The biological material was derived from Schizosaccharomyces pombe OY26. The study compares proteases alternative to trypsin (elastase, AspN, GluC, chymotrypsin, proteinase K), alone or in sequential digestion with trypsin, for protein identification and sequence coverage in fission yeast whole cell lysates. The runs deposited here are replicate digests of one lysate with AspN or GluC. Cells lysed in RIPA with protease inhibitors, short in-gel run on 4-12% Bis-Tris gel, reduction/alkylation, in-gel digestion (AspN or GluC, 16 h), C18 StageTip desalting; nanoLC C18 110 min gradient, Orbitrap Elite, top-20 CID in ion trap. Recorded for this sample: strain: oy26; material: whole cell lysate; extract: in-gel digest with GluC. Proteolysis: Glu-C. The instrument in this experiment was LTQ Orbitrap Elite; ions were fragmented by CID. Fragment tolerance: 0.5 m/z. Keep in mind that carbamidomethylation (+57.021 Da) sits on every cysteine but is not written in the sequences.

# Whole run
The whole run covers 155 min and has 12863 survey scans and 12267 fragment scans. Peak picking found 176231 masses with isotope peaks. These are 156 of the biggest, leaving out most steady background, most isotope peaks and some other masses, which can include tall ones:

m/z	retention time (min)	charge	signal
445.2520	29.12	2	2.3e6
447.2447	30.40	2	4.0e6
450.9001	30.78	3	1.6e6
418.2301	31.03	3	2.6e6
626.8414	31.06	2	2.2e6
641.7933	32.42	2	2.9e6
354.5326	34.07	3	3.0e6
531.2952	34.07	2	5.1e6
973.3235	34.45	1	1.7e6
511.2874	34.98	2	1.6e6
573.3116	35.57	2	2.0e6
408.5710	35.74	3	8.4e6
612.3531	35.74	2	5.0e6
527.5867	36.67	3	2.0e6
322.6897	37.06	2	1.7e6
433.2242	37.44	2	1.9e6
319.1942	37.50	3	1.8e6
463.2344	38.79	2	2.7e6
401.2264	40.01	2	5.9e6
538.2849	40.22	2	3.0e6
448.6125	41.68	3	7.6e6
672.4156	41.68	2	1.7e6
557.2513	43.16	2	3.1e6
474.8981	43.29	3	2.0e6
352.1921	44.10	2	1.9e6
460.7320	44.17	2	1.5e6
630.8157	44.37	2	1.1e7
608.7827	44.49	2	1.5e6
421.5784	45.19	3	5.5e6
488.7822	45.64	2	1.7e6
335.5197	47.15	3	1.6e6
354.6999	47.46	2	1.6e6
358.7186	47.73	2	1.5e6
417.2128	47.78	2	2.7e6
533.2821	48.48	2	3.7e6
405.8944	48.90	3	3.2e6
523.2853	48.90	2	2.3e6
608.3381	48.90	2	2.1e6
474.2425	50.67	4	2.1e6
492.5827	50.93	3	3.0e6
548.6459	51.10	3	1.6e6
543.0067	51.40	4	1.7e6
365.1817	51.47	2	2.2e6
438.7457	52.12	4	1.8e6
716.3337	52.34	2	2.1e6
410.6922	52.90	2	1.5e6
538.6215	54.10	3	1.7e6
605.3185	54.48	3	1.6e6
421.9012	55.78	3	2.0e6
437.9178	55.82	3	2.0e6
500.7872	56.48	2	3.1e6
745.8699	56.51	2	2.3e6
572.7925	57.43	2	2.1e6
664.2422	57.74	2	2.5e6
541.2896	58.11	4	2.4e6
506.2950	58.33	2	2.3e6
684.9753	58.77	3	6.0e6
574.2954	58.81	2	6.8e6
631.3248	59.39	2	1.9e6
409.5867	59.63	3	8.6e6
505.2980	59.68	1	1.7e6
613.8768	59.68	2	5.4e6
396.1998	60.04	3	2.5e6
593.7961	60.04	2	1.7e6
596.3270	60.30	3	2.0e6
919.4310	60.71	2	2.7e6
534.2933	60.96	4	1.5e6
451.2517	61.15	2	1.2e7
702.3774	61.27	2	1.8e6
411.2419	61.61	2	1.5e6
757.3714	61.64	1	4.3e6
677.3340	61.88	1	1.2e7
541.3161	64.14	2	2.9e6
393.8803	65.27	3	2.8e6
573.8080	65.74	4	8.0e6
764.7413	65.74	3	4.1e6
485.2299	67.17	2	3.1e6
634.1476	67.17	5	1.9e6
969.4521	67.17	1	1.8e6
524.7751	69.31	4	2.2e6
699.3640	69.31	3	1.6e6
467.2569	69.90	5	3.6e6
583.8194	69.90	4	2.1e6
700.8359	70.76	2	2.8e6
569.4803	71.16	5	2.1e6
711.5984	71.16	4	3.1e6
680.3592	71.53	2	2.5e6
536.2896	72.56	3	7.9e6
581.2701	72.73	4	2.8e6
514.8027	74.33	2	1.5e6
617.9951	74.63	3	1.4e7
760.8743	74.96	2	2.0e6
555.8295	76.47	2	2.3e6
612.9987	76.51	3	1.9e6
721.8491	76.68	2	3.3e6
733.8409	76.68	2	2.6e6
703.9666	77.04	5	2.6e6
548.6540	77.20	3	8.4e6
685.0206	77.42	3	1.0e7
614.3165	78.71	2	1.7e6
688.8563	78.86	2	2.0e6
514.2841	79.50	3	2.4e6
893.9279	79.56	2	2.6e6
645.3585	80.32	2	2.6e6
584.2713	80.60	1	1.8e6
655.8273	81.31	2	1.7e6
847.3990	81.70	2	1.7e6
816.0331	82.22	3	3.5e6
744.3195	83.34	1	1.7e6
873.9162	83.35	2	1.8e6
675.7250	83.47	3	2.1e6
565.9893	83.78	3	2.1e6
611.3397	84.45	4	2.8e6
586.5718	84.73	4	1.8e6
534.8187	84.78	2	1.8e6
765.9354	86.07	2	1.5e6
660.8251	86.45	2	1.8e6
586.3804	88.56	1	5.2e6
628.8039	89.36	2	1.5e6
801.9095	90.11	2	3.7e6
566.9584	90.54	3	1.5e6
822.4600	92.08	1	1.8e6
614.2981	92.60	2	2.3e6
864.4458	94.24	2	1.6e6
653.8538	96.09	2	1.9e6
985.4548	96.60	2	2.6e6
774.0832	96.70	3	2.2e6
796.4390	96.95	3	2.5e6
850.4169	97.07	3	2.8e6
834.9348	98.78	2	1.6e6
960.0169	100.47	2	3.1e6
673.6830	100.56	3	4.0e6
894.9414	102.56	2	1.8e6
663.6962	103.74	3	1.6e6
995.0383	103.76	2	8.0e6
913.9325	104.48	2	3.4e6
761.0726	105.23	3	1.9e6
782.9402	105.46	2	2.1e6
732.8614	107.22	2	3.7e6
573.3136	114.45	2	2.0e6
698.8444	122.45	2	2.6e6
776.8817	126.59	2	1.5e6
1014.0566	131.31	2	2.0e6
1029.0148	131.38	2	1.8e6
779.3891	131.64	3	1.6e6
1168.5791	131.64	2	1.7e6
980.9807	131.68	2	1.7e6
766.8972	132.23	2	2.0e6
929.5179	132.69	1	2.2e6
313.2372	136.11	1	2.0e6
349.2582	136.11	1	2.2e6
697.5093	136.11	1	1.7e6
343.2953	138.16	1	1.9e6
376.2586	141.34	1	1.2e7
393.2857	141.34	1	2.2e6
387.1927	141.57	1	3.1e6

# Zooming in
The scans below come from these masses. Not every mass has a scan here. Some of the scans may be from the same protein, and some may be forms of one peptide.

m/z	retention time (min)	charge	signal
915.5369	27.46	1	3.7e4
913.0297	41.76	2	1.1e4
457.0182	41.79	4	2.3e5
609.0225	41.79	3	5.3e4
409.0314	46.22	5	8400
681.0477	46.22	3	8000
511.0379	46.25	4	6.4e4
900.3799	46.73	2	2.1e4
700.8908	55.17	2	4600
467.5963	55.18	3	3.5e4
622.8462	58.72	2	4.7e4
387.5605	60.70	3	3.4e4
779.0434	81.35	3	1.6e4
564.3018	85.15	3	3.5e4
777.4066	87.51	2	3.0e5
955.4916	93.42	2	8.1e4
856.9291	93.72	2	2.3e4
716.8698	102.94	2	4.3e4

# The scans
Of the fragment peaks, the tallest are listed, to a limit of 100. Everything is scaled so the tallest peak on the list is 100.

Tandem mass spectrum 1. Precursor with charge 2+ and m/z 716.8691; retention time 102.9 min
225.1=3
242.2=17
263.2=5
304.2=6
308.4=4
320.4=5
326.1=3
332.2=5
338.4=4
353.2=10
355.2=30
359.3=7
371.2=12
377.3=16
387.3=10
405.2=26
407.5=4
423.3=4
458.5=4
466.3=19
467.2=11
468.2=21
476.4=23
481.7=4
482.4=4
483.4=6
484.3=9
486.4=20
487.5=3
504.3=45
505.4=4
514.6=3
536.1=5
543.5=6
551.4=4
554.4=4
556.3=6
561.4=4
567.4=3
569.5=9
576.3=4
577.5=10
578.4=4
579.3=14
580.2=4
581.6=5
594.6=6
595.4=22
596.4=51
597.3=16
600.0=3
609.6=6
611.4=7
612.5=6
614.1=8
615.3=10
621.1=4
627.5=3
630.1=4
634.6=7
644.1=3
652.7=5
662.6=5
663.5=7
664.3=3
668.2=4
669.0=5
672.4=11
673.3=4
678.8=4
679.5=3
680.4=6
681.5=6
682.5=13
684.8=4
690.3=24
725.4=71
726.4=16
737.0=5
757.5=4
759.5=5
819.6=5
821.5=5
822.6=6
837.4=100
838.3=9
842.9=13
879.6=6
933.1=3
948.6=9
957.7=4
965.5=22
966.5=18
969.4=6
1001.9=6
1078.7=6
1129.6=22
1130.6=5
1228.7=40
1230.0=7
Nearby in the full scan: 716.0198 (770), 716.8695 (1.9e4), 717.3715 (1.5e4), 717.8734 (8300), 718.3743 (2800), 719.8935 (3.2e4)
Ions assigned:
- 304.2: y3 +VGE
- 467.2: y4 +Y
- 611.4: y6 +GS
- 837.4: y8 +EP
- 965.5: y9 +Q
- 242.2: b2 +IQ
- 355.2: b3 +L
- 468.2: b4 +L
- 596.4: b5 +Q
- 725.4: b6 +E
- 822.6: b7 +P
- 879.6: b8 +G
- 1129.6: b10 +SY
- 1228.7: b11 +V
- 690.3: y7-H2O
- 225.1: b2-NH3
- 579.3: b5-NH3
- 948.6: b9-H2O
- 580.2: b5-NH3 isotope
- 597.3: b5 isotope
- 726.4: b6 isotope
- 838.3: y8 isotope
- 1130.6: b10 isotope
Likeliest peptide: IQLLQEPGSYVGE
ID confidence: firm, 99%
Source protein: 26S proteasome regulatory subunit 8 homolog (let1, P41836)

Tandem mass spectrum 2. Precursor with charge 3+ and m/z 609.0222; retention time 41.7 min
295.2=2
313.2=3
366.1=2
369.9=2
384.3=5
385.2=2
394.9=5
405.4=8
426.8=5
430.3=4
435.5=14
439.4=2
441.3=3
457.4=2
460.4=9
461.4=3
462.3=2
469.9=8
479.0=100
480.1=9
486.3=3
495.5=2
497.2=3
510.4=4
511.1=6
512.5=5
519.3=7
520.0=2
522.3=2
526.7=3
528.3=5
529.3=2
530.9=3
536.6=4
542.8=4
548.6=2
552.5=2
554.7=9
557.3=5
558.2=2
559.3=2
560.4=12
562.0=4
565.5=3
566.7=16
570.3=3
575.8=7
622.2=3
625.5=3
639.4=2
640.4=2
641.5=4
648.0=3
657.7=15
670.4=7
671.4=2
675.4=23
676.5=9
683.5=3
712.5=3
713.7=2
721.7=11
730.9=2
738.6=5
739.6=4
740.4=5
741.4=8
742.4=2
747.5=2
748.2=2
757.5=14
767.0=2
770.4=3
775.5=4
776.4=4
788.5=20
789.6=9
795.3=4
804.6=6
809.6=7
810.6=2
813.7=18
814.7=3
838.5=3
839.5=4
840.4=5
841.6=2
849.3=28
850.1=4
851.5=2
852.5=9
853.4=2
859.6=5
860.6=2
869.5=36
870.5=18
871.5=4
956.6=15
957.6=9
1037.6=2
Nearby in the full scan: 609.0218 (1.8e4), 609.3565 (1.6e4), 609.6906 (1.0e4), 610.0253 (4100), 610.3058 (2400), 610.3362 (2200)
Ions assigned:
- 460.4: y4
- 675.4: y6 +SK
- 788.5: y7 +I
- 859.6: y8 +A
- 956.6: y9 +P
- 479.0: y9²⁺
- 657.7: y13²⁺
- 721.7: y14²⁺ +K
- 813.7: y16²⁺ +LA
- 849.3: y17²⁺ +A
- 313.2: b3 +KAL
- 384.3: b4 +A
- 512.5: b5 +K
- 640.4: b7 +AG
- 869.5: b9 +ND
- 435.5: b9²⁺
- 1037.6: b11 +PA
- 565.5: b6-H2O
- 852.5: b9-NH3
- 560.4: b17³⁺ or y17-H2O³⁺
- 566.7: y17³⁺ or b12-H2O²⁺
- 461.4: y4 isotope
- 676.5: y6 isotope
- 789.6: y7 isotope
- 853.4: b9-NH3 isotope
- 860.6: y8 isotope
- 870.5: b9 isotope
- 957.6: y9 isotope
Likeliest peptide: KALAKAGNDPAISKKLAE
ID confidence: firm, 99%
Source protein: 40 kDa peptidyl-prolyl cis-trans isomerase (wis2, Q11004)

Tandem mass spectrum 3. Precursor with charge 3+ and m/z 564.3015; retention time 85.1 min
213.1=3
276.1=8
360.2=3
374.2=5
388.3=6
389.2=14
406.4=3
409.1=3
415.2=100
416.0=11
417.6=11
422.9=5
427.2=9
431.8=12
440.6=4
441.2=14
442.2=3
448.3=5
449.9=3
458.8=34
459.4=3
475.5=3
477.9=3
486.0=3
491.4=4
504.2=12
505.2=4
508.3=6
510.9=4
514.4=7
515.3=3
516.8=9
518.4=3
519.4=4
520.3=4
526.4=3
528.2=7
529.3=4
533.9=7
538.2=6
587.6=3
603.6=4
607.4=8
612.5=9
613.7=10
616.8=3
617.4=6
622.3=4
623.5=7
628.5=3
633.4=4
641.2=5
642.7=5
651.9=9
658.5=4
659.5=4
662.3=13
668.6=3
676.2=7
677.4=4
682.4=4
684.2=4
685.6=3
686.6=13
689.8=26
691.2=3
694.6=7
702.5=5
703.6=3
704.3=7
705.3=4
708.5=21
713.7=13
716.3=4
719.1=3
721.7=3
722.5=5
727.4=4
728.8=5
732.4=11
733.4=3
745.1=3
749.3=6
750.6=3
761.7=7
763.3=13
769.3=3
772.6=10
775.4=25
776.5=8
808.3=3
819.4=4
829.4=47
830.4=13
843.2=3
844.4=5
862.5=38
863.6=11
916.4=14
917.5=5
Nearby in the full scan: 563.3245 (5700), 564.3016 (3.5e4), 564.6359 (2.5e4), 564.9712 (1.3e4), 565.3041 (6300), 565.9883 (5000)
Ions assigned:
- 276.1: y2 +KE
- 389.2: y3 +I
- 504.2: y4 +D
- 617.4: y5 +I
- 732.4: y6 +D
- 829.4: y7 +P
- 415.2: y7²⁺
- 916.4: y8 +S
- 458.8: y8²⁺
- 448.3: b4
- 662.3: b6 +VD
- 775.4: b7 +I
- 862.5: b8 +S
- 431.8: b8²⁺
- 651.9: b12²⁺
- 708.5: b13²⁺ +I
- 772.6: b14²⁺ +K
- 505.2: y4 isotope
- 733.4: y6 isotope
- 776.5: b7 isotope
- 830.4: y7 isotope
- 863.6: b8 isotope
- 917.5: y8 isotope
Likeliest peptide: GKYVVDISPDIDIKE
ID confidence: firm, 99%
Source protein: 26S proteasome regulatory subunit 8 homolog (let1, P41836)

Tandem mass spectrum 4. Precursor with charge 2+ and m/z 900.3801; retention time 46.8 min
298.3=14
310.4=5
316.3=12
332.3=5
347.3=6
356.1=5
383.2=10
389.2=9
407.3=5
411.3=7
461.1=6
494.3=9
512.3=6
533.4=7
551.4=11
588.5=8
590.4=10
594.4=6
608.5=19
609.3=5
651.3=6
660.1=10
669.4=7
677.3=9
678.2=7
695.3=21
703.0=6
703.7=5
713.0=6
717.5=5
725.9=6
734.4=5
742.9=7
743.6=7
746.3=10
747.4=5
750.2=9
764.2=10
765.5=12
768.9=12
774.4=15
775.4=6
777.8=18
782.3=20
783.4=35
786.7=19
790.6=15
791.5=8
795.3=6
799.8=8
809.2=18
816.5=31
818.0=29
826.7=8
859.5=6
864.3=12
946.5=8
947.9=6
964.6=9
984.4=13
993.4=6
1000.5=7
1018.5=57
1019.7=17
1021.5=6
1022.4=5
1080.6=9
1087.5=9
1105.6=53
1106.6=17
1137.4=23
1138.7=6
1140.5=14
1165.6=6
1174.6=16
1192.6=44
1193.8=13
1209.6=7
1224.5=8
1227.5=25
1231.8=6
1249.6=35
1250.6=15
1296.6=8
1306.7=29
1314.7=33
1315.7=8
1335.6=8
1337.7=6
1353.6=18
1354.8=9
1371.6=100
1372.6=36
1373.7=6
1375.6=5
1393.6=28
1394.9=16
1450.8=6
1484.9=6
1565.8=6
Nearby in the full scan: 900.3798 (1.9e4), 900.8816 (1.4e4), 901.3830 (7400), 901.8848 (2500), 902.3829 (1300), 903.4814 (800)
Ions assigned:
- 407.3: y4
- 494.3: y5 +S
- 695.3: y8 +SGG
- 782.3: y9 +S
- 984.4: y11 +SD
- 1140.5: y12 +R
- 1227.5: y13 +S
- 1314.7: y14 +S
- 1371.6: y15 +G
- 742.9: y16²⁺ +I
- 316.3: b3 +IDS
- 816.5: b8
- 1018.5: b10 +SD
- 1105.6: b11 +S
- 1192.6: b12 +S
- 1249.6: b13 +G
- 1306.7: b14 +G
- 1393.6: b15 +S
- 1565.8: b17 +GD
- 783.4: b17²⁺
- 389.2: y4-H2O
- 1209.6: y13-H2O
- 1296.6: y14-H2O
- 1353.6: y15-H2O
- 298.3: b3-H2O
- 411.3: b4-H2O
- 1000.5: b10-H2O
- 1087.5: b11-H2O
- 1174.6: b12-H2O
- 1375.6: b15-H2O
- 677.3: y8-H2O or y15-H2O²⁺
- 1019.7: b10 isotope
- 1106.6: b11 isotope
- 1250.6: b13 isotope
- 1315.7: y14 isotope
- 1372.6: y15 isotope
Likeliest peptide: IDSIGSSRSDSSGGSGDSE
ID confidence: firm, 99%
Source protein: 26S proteasome regulatory subunit 8 homolog (let1, P41836)

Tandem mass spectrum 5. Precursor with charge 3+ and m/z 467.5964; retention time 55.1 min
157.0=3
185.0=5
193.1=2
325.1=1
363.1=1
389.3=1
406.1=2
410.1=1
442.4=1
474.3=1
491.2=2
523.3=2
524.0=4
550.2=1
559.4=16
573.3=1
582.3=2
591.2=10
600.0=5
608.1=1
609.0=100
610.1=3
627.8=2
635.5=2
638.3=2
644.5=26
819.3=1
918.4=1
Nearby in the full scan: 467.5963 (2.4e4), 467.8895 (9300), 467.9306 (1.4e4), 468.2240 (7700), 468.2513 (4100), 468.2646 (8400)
Ions assigned:
- 819.3: y8
- 918.4: y9 +V
- 524.0: y10²⁺ +K
- 559.4: y11²⁺ +A
- 609.0: y12²⁺ +V
- 644.5: y13²⁺ +A
- 185.0: b2 +LA
- 582.3: b6
- 627.8: b13²⁺
- 600.0: y12-H2O²⁺
- 157.0: a2
Likeliest peptide: LAVAKVLNKGDSGE
ID confidence: firm, 99%
Source protein: 26S proteasome regulatory subunit 8 homolog (let1, P41836)

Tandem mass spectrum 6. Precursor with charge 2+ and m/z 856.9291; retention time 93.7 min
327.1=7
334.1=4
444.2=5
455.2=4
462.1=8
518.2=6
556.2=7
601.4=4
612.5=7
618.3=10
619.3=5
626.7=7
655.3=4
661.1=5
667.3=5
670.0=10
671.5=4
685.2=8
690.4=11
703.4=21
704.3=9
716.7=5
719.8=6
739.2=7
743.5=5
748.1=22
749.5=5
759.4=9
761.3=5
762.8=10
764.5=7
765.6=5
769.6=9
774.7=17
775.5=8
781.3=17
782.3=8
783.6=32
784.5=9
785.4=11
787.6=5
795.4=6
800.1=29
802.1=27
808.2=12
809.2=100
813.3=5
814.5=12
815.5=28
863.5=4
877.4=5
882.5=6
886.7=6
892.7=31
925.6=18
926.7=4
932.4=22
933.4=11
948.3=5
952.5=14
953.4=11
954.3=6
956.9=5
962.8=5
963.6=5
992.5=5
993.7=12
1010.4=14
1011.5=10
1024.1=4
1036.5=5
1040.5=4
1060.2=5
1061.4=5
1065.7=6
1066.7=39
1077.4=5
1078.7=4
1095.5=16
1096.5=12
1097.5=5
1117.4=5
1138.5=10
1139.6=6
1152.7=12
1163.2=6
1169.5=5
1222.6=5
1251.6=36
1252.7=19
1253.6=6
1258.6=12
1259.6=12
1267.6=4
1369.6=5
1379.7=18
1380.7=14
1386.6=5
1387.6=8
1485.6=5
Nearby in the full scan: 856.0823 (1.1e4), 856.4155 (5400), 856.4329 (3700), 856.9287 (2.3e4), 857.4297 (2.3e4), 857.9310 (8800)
Ions assigned:
- 334.1: y3 +DAE
- 462.1: y4 +Q
- 703.4: y6 +KI
- 932.4: y8 +TQ
- 1095.5: y9 +Y
- 1258.6: y10 +Y
- 1386.6: y11 +Q
- 1485.6: y12 +V
- 800.1: y13²⁺ +I
- 327.1: b3 +NIV
- 455.2: b4 +Q
- 618.3: b5 +Y
- 781.3: b6 +Y
- 882.5: b7 +T
- 1010.4: b8 +Q
- 1138.5: b9 +K
- 1251.6: b10 +I
- 1379.7: b11 +Q
- 690.4: b11²⁺
- 783.6: b13²⁺ +DA
- 444.2: y4-H2O
- 813.3: y7-H2O
- 814.5: y7-NH3
- 1077.4: y9-H2O
- 1369.6: y11-NH3
- 992.5: b8-H2O
- 619.3: b5 isotope
- 704.3: y6 isotope
- 782.3: b6 isotope
- 933.4: y8 isotope
- 1011.5: b8 isotope
- 1096.5: y9 isotope
- 1139.6: b9 isotope
- 1252.7: b10 isotope
- 1259.6: y10 isotope
- 1380.7: b11 isotope
Likeliest peptide: NIVQYYTQKIQDAE
ID confidence: firm, 99%
Source protein: 26S proteasome regulatory subunit 8 homolog (let1, P41836)

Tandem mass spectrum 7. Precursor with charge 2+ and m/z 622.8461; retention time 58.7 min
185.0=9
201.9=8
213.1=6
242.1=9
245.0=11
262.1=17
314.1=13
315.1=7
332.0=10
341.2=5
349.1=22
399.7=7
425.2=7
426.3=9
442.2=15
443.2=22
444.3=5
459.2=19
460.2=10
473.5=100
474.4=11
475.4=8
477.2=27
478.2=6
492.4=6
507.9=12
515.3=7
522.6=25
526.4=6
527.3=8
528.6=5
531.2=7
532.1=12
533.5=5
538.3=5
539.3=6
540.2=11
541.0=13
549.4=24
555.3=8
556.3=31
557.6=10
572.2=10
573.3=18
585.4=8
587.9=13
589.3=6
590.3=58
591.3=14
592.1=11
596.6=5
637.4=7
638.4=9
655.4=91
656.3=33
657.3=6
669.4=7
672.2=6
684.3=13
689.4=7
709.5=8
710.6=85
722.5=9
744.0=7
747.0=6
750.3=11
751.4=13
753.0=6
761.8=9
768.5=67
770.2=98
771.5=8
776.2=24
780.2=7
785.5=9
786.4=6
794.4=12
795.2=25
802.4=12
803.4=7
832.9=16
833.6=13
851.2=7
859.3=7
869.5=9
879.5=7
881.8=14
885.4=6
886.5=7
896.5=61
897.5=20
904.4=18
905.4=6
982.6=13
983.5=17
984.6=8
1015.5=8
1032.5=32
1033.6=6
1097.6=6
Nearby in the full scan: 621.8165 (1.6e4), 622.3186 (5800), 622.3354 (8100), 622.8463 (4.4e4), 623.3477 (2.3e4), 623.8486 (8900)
Ions assigned:
- 262.1: y2 +NE
- 349.1: y3 +S
- 477.2: y4 +Q
- 590.3: y5 +L
- 689.4: y6 +V
- 904.4: y8 +TN
- 1032.5: y9 +K
- 213.1: b2 +VL
- 341.2: b3 +K
- 442.2: b4 +T
- 556.3: b5 +N
- 655.4: b6 +V
- 768.5: b7 +L
- 896.5: b8 +Q
- 983.5: b9 +S
- 1097.6: b10 +N
- 245.0: y2-NH3
- 459.2: y4-H2O
- 572.2: y5-H2O
- 672.2: y6-NH3
- 1015.5: y9-NH3
- 425.2: b4-NH3
- 538.3: b5-H2O
- 539.3: b5-NH3
- 637.4: b6-H2O
- 638.4: b6-NH3
- 751.4: b7-NH3
- 879.5: b8-NH3
- 573.3: y10²⁺ or y5-NH3
- 478.2: y4 isotope
- 591.3: y5 isotope
- 656.3: b6 isotope
- 897.5: b8 isotope
- 905.4: y8 isotope
- 984.6: b9 isotope
- 1033.6: y9 isotope
Likeliest peptide: VLKTNVLQSNE
ID confidence: firm, 99%
Source protein: 26S proteasome regulatory subunit 8 homolog (let1, P41836)

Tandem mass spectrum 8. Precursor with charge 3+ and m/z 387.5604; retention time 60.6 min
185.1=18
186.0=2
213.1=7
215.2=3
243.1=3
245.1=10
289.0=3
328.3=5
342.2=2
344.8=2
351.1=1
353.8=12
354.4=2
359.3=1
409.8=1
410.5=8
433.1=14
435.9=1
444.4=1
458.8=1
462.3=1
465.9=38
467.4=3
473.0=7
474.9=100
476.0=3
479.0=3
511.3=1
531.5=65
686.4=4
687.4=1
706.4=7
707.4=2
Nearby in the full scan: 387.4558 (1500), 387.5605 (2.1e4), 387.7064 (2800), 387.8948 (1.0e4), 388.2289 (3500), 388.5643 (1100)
Ions assigned:
- 245.1: y2 +PE
- 706.4: y6
- 353.8: y6²⁺
- 410.5: y7²⁺ +L
- 474.9: y8²⁺ +E
- 531.5: y9²⁺ +I
- 213.1: b2 +VI
- 465.9: y8-H2O²⁺
- 185.1: a2
- 707.4: y6 isotope
Likeliest peptide: VIELPVKHPE
ID confidence: firm, 99%
Source protein: 26S proteasome regulatory subunit 8 homolog (let1, P41836)

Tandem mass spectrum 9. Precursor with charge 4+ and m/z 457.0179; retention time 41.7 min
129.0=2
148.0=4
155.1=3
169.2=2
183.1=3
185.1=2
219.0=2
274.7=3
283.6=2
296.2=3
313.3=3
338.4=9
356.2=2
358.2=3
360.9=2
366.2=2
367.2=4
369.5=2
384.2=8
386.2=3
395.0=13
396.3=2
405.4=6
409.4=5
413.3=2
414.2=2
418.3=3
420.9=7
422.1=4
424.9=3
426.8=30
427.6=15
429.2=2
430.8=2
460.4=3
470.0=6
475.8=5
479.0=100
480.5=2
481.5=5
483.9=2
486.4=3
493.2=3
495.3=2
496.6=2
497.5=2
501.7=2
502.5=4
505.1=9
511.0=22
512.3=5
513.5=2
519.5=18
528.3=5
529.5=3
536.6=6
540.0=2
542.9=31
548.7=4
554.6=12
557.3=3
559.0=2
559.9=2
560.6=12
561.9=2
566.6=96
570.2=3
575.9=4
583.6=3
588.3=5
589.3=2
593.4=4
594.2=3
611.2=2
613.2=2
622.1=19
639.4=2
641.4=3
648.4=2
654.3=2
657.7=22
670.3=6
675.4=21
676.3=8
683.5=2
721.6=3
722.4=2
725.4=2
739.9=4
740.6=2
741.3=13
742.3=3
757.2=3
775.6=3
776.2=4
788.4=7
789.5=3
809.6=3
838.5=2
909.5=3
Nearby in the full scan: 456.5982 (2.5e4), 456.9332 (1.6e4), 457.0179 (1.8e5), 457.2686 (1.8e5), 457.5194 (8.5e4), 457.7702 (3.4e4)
The same neutral mass as scan 2, in a different charge state and at about the same time. Recurring here: scan 2's b3, b4, b5, y4, y6, y7, y9²⁺ and y13²⁺.
Ions assigned:
- 148.0: y1 +E
- 460.4: y4 +KLA
- 588.3: y5 +K
- 675.4: y6 +S
- 338.4: y6²⁺
- 788.4: y7 +I
- 395.0: y7²⁺
- 479.0: y9²⁺ +PA
- 622.1: y12²⁺ +GND
- 657.7: y13²⁺ +A
- 505.1: y15³⁺ +AK
- 542.9: y16³⁺ +L
- 566.6: y17³⁺ +A
- 313.3: b3 +KAL
- 384.2: b4 +A
- 512.3: b5 +K
- 519.5: b11²⁺
- 589.3: y5 isotope
- 676.3: y6 isotope
- 789.5: y7 isotope
Likeliest peptide: KALAKAGNDPAISKKLAE
ID confidence: firm, 99%
Source protein: 40 kDa peptidyl-prolyl cis-trans isomerase (wis2, Q11004)

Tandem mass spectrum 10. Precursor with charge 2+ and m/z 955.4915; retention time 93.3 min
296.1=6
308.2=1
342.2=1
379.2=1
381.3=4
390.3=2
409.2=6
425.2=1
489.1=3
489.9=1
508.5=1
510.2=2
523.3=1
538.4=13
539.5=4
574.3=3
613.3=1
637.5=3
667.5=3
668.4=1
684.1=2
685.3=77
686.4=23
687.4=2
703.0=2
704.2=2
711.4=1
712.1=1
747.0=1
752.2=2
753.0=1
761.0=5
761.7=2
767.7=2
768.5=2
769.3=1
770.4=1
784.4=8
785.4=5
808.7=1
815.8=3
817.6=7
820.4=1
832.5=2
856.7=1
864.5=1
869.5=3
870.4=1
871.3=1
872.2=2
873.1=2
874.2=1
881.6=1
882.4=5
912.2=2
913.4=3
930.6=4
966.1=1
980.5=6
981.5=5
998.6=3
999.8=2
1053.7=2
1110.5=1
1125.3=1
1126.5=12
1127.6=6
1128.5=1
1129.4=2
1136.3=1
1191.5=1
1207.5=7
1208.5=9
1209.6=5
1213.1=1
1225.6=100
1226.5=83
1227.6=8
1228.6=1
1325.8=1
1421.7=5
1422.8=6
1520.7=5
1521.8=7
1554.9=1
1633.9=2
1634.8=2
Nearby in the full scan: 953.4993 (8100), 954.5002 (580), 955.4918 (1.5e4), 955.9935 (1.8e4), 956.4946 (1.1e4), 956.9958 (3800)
Ions assigned:
- 489.1: y4
- 685.3: y6 +PV
- 784.4: y7 +V
- 980.5: y9 +PV
- 930.6: b8
- 1126.5: b10 +PV
- 1225.6: b11 +V
- 1421.7: b13 +PV
- 1520.7: b14 +V
- 761.0: b14²⁺
- 1633.9: b15 +I
- 667.5: y6-H2O
- 912.2: b8-H2O
- 913.4: b8-NH3
- 1207.5: b11-H2O
- 1208.5: b11-NH3
- 668.4: y6-H2O isotope
- 686.4: y6 isotope
- 1127.6: b10 isotope
- 1209.6: b11-NH3 isotope
- 1226.5: b11 isotope
- 1422.8: b13 isotope
- 1634.8: b15 isotope
Likeliest peptide: NLETKNDDPVVPVVIEE
ID confidence: firm, 99%
Source protein: 40 kDa peptidyl-prolyl cis-trans isomerase (wis2, Q11004)

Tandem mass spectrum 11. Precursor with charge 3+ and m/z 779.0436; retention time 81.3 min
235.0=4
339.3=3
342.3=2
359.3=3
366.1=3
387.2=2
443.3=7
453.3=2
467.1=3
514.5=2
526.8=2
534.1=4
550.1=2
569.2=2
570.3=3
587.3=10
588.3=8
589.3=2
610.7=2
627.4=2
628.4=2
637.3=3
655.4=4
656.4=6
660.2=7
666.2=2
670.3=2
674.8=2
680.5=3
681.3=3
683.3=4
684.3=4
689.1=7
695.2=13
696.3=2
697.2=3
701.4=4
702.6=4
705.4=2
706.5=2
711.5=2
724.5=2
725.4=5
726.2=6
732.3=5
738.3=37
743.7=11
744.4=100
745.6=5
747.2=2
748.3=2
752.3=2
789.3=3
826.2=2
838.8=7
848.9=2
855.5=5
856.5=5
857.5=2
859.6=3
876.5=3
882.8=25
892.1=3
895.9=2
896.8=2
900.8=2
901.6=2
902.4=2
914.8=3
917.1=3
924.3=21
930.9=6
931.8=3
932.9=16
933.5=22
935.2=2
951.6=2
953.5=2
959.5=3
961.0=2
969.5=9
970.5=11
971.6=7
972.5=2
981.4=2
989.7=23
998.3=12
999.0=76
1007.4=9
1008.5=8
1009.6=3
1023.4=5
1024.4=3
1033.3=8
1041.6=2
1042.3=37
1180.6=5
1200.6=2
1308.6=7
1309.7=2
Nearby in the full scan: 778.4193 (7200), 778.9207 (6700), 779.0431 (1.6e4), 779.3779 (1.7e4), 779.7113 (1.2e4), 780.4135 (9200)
Ions assigned: none
Likeliest peptide: unidentified

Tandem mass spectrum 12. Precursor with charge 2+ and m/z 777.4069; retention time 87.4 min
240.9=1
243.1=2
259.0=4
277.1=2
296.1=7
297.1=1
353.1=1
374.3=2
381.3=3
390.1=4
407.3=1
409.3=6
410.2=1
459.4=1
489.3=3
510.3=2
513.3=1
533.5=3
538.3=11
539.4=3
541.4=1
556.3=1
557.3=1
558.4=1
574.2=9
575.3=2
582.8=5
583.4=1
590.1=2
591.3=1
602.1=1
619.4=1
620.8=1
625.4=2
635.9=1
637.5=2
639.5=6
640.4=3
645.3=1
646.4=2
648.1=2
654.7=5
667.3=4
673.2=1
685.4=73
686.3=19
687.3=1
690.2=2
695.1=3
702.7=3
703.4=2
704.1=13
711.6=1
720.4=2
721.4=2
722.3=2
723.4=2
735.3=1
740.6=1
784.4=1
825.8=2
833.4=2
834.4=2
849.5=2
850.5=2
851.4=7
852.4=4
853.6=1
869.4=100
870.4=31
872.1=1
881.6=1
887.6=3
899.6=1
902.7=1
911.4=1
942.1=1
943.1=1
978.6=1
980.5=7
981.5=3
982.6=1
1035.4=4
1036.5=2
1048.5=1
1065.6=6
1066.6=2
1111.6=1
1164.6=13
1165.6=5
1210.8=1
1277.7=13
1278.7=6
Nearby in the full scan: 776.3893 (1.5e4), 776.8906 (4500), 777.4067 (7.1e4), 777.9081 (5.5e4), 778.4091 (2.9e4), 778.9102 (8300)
Compared with scan 10, this peptide measures about 356.17 Da lighter. The peaks in common include that scan's y4, y6 and y9. Moved by the same mass: scan 10's b8 to 574.2 (b5 here), b11 to 869.4 (b8 here), b13 to 1065.6 (b10 here), b14 to 1164.6 (b11 here), b15 to 1277.7 (b12 here).
Ions assigned:
- 390.1: y3 +IEE
- 489.3: y4 +V
- 685.4: y6 +PV
- 980.5: y9 +PVV
- 574.2: b5
- 869.4: b8 +PVV
- 1065.6: b10 +PV
- 1164.6: b11 +V
- 1277.7: b12 +I
- 704.1: b13²⁺ +E
- 667.3: y6-H2O
- 851.4: b8-H2O
- 575.3: b5 isotope
- 686.3: y6 isotope
- 870.4: b8 isotope
- 981.5: y9 isotope
- 1066.6: b10 isotope
- 1165.6: b11 isotope
- 1278.7: b12 isotope
Likeliest peptide: TKNDDPVVPVVIEE
ID confidence: firm, 99%
Source protein: 40 kDa peptidyl-prolyl cis-trans isomerase (wis2, Q11004)

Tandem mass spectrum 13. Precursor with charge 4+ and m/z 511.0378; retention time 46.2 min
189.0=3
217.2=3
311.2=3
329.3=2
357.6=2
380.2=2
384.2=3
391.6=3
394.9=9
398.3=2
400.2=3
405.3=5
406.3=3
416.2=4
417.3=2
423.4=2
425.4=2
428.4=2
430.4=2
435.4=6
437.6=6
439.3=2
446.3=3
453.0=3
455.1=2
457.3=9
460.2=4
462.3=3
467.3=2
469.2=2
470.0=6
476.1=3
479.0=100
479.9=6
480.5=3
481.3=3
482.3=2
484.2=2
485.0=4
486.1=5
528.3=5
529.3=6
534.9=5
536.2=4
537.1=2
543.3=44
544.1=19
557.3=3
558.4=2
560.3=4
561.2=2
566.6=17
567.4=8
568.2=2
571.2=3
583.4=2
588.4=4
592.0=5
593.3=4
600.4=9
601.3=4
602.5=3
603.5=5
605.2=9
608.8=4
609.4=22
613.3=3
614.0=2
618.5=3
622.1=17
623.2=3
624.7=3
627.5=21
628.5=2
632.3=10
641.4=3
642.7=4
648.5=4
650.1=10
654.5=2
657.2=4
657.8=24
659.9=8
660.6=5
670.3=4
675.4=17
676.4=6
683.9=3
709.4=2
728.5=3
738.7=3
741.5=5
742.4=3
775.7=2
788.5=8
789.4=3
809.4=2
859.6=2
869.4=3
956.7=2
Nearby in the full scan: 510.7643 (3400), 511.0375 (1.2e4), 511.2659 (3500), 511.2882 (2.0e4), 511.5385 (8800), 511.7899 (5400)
Relative to scan 2, this peptide measures about 216.08 Da heavier. Recurring here: that scan's y4, y6, y7, y8, y9²⁺ and y13²⁺. Shifted by that mass, divided by the ion's charge: that scan's b3 to 529.3 (b5 here), b4 to 600.4 (b6 here), b5 to 728.5 (b7 here), b9²⁺ to 543.3 (b11²⁺ here).
Ions assigned:
- 460.2: y4
- 588.4: y5 +K
- 675.4: y6 +S
- 788.5: y7 +I
- 859.6: y8 +A
- 479.0: y9²⁺ +P
- 622.1: y12²⁺ +GND
- 657.8: y13²⁺ +A
- 566.6: y17³⁺
- 609.4: y18³⁺ +K
- 217.2: b2 +SE
- 416.2: b4 +KA
- 529.3: b5 +L
- 600.4: b6 +A
- 728.5: b7 +K
- 543.3: b11²⁺
- 627.5: b13²⁺ +PA
- 632.3: b19³⁺
- 394.9: y7²⁺ or b12³⁺
- 601.3: b6 isotope
- 676.4: y6 isotope
- 789.4: y7 isotope
Likeliest peptide: SEKALAKAGNDPAISKKLAE
ID confidence: firm, 99%
Source protein: 40 kDa peptidyl-prolyl cis-trans isomerase (wis2, Q11004)

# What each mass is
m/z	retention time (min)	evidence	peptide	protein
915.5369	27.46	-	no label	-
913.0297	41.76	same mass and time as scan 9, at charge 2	KALAKAGNDPAISKKLAE	wis2
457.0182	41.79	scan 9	KALAKAGNDPAISKKLAE	wis2
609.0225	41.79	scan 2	KALAKAGNDPAISKKLAE	wis2
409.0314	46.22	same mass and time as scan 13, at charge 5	SEKALAKAGNDPAISKKLAE	wis2
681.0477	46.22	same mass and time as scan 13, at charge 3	SEKALAKAGNDPAISKKLAE	wis2
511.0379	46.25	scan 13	SEKALAKAGNDPAISKKLAE	wis2
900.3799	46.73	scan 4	IDSIGSSRSDSSGGSGDSE	let1
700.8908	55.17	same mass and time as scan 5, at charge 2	LAVAKVLNKGDSGE	let1
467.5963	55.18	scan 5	LAVAKVLNKGDSGE	let1
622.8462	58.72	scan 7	VLKTNVLQSNE	let1
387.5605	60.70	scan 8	VIELPVKHPE	let1
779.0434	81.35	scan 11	no label	-
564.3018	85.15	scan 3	GKYVVDISPDIDIKE	let1
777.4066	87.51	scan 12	TKNDDPVVPVVIEE	wis2
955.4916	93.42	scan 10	NLETKNDDPVVPVVIEE	wis2
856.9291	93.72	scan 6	NIVQYYTQKIQDAE	let1
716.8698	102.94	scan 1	IQLLQEPGSYVGE	let1

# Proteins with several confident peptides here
- Scans 1, 3, 4, 5, 6, 7 and 8: 7 peptides of 26S proteasome regulatory subunit 8 homolog (let1, P41836). These scans cover residues 4-28, 59-71, 89-103, 160-169, 247-265 and 382-395 of its 403 residues.
- Scans 2, 9, 10, 12 and 13: 4 peptides of 40 kDa peptidyl-prolyl cis-trans isomerase (wis2, Q11004). These scans cover residues 147-163 and 316-335 of its 356 residues.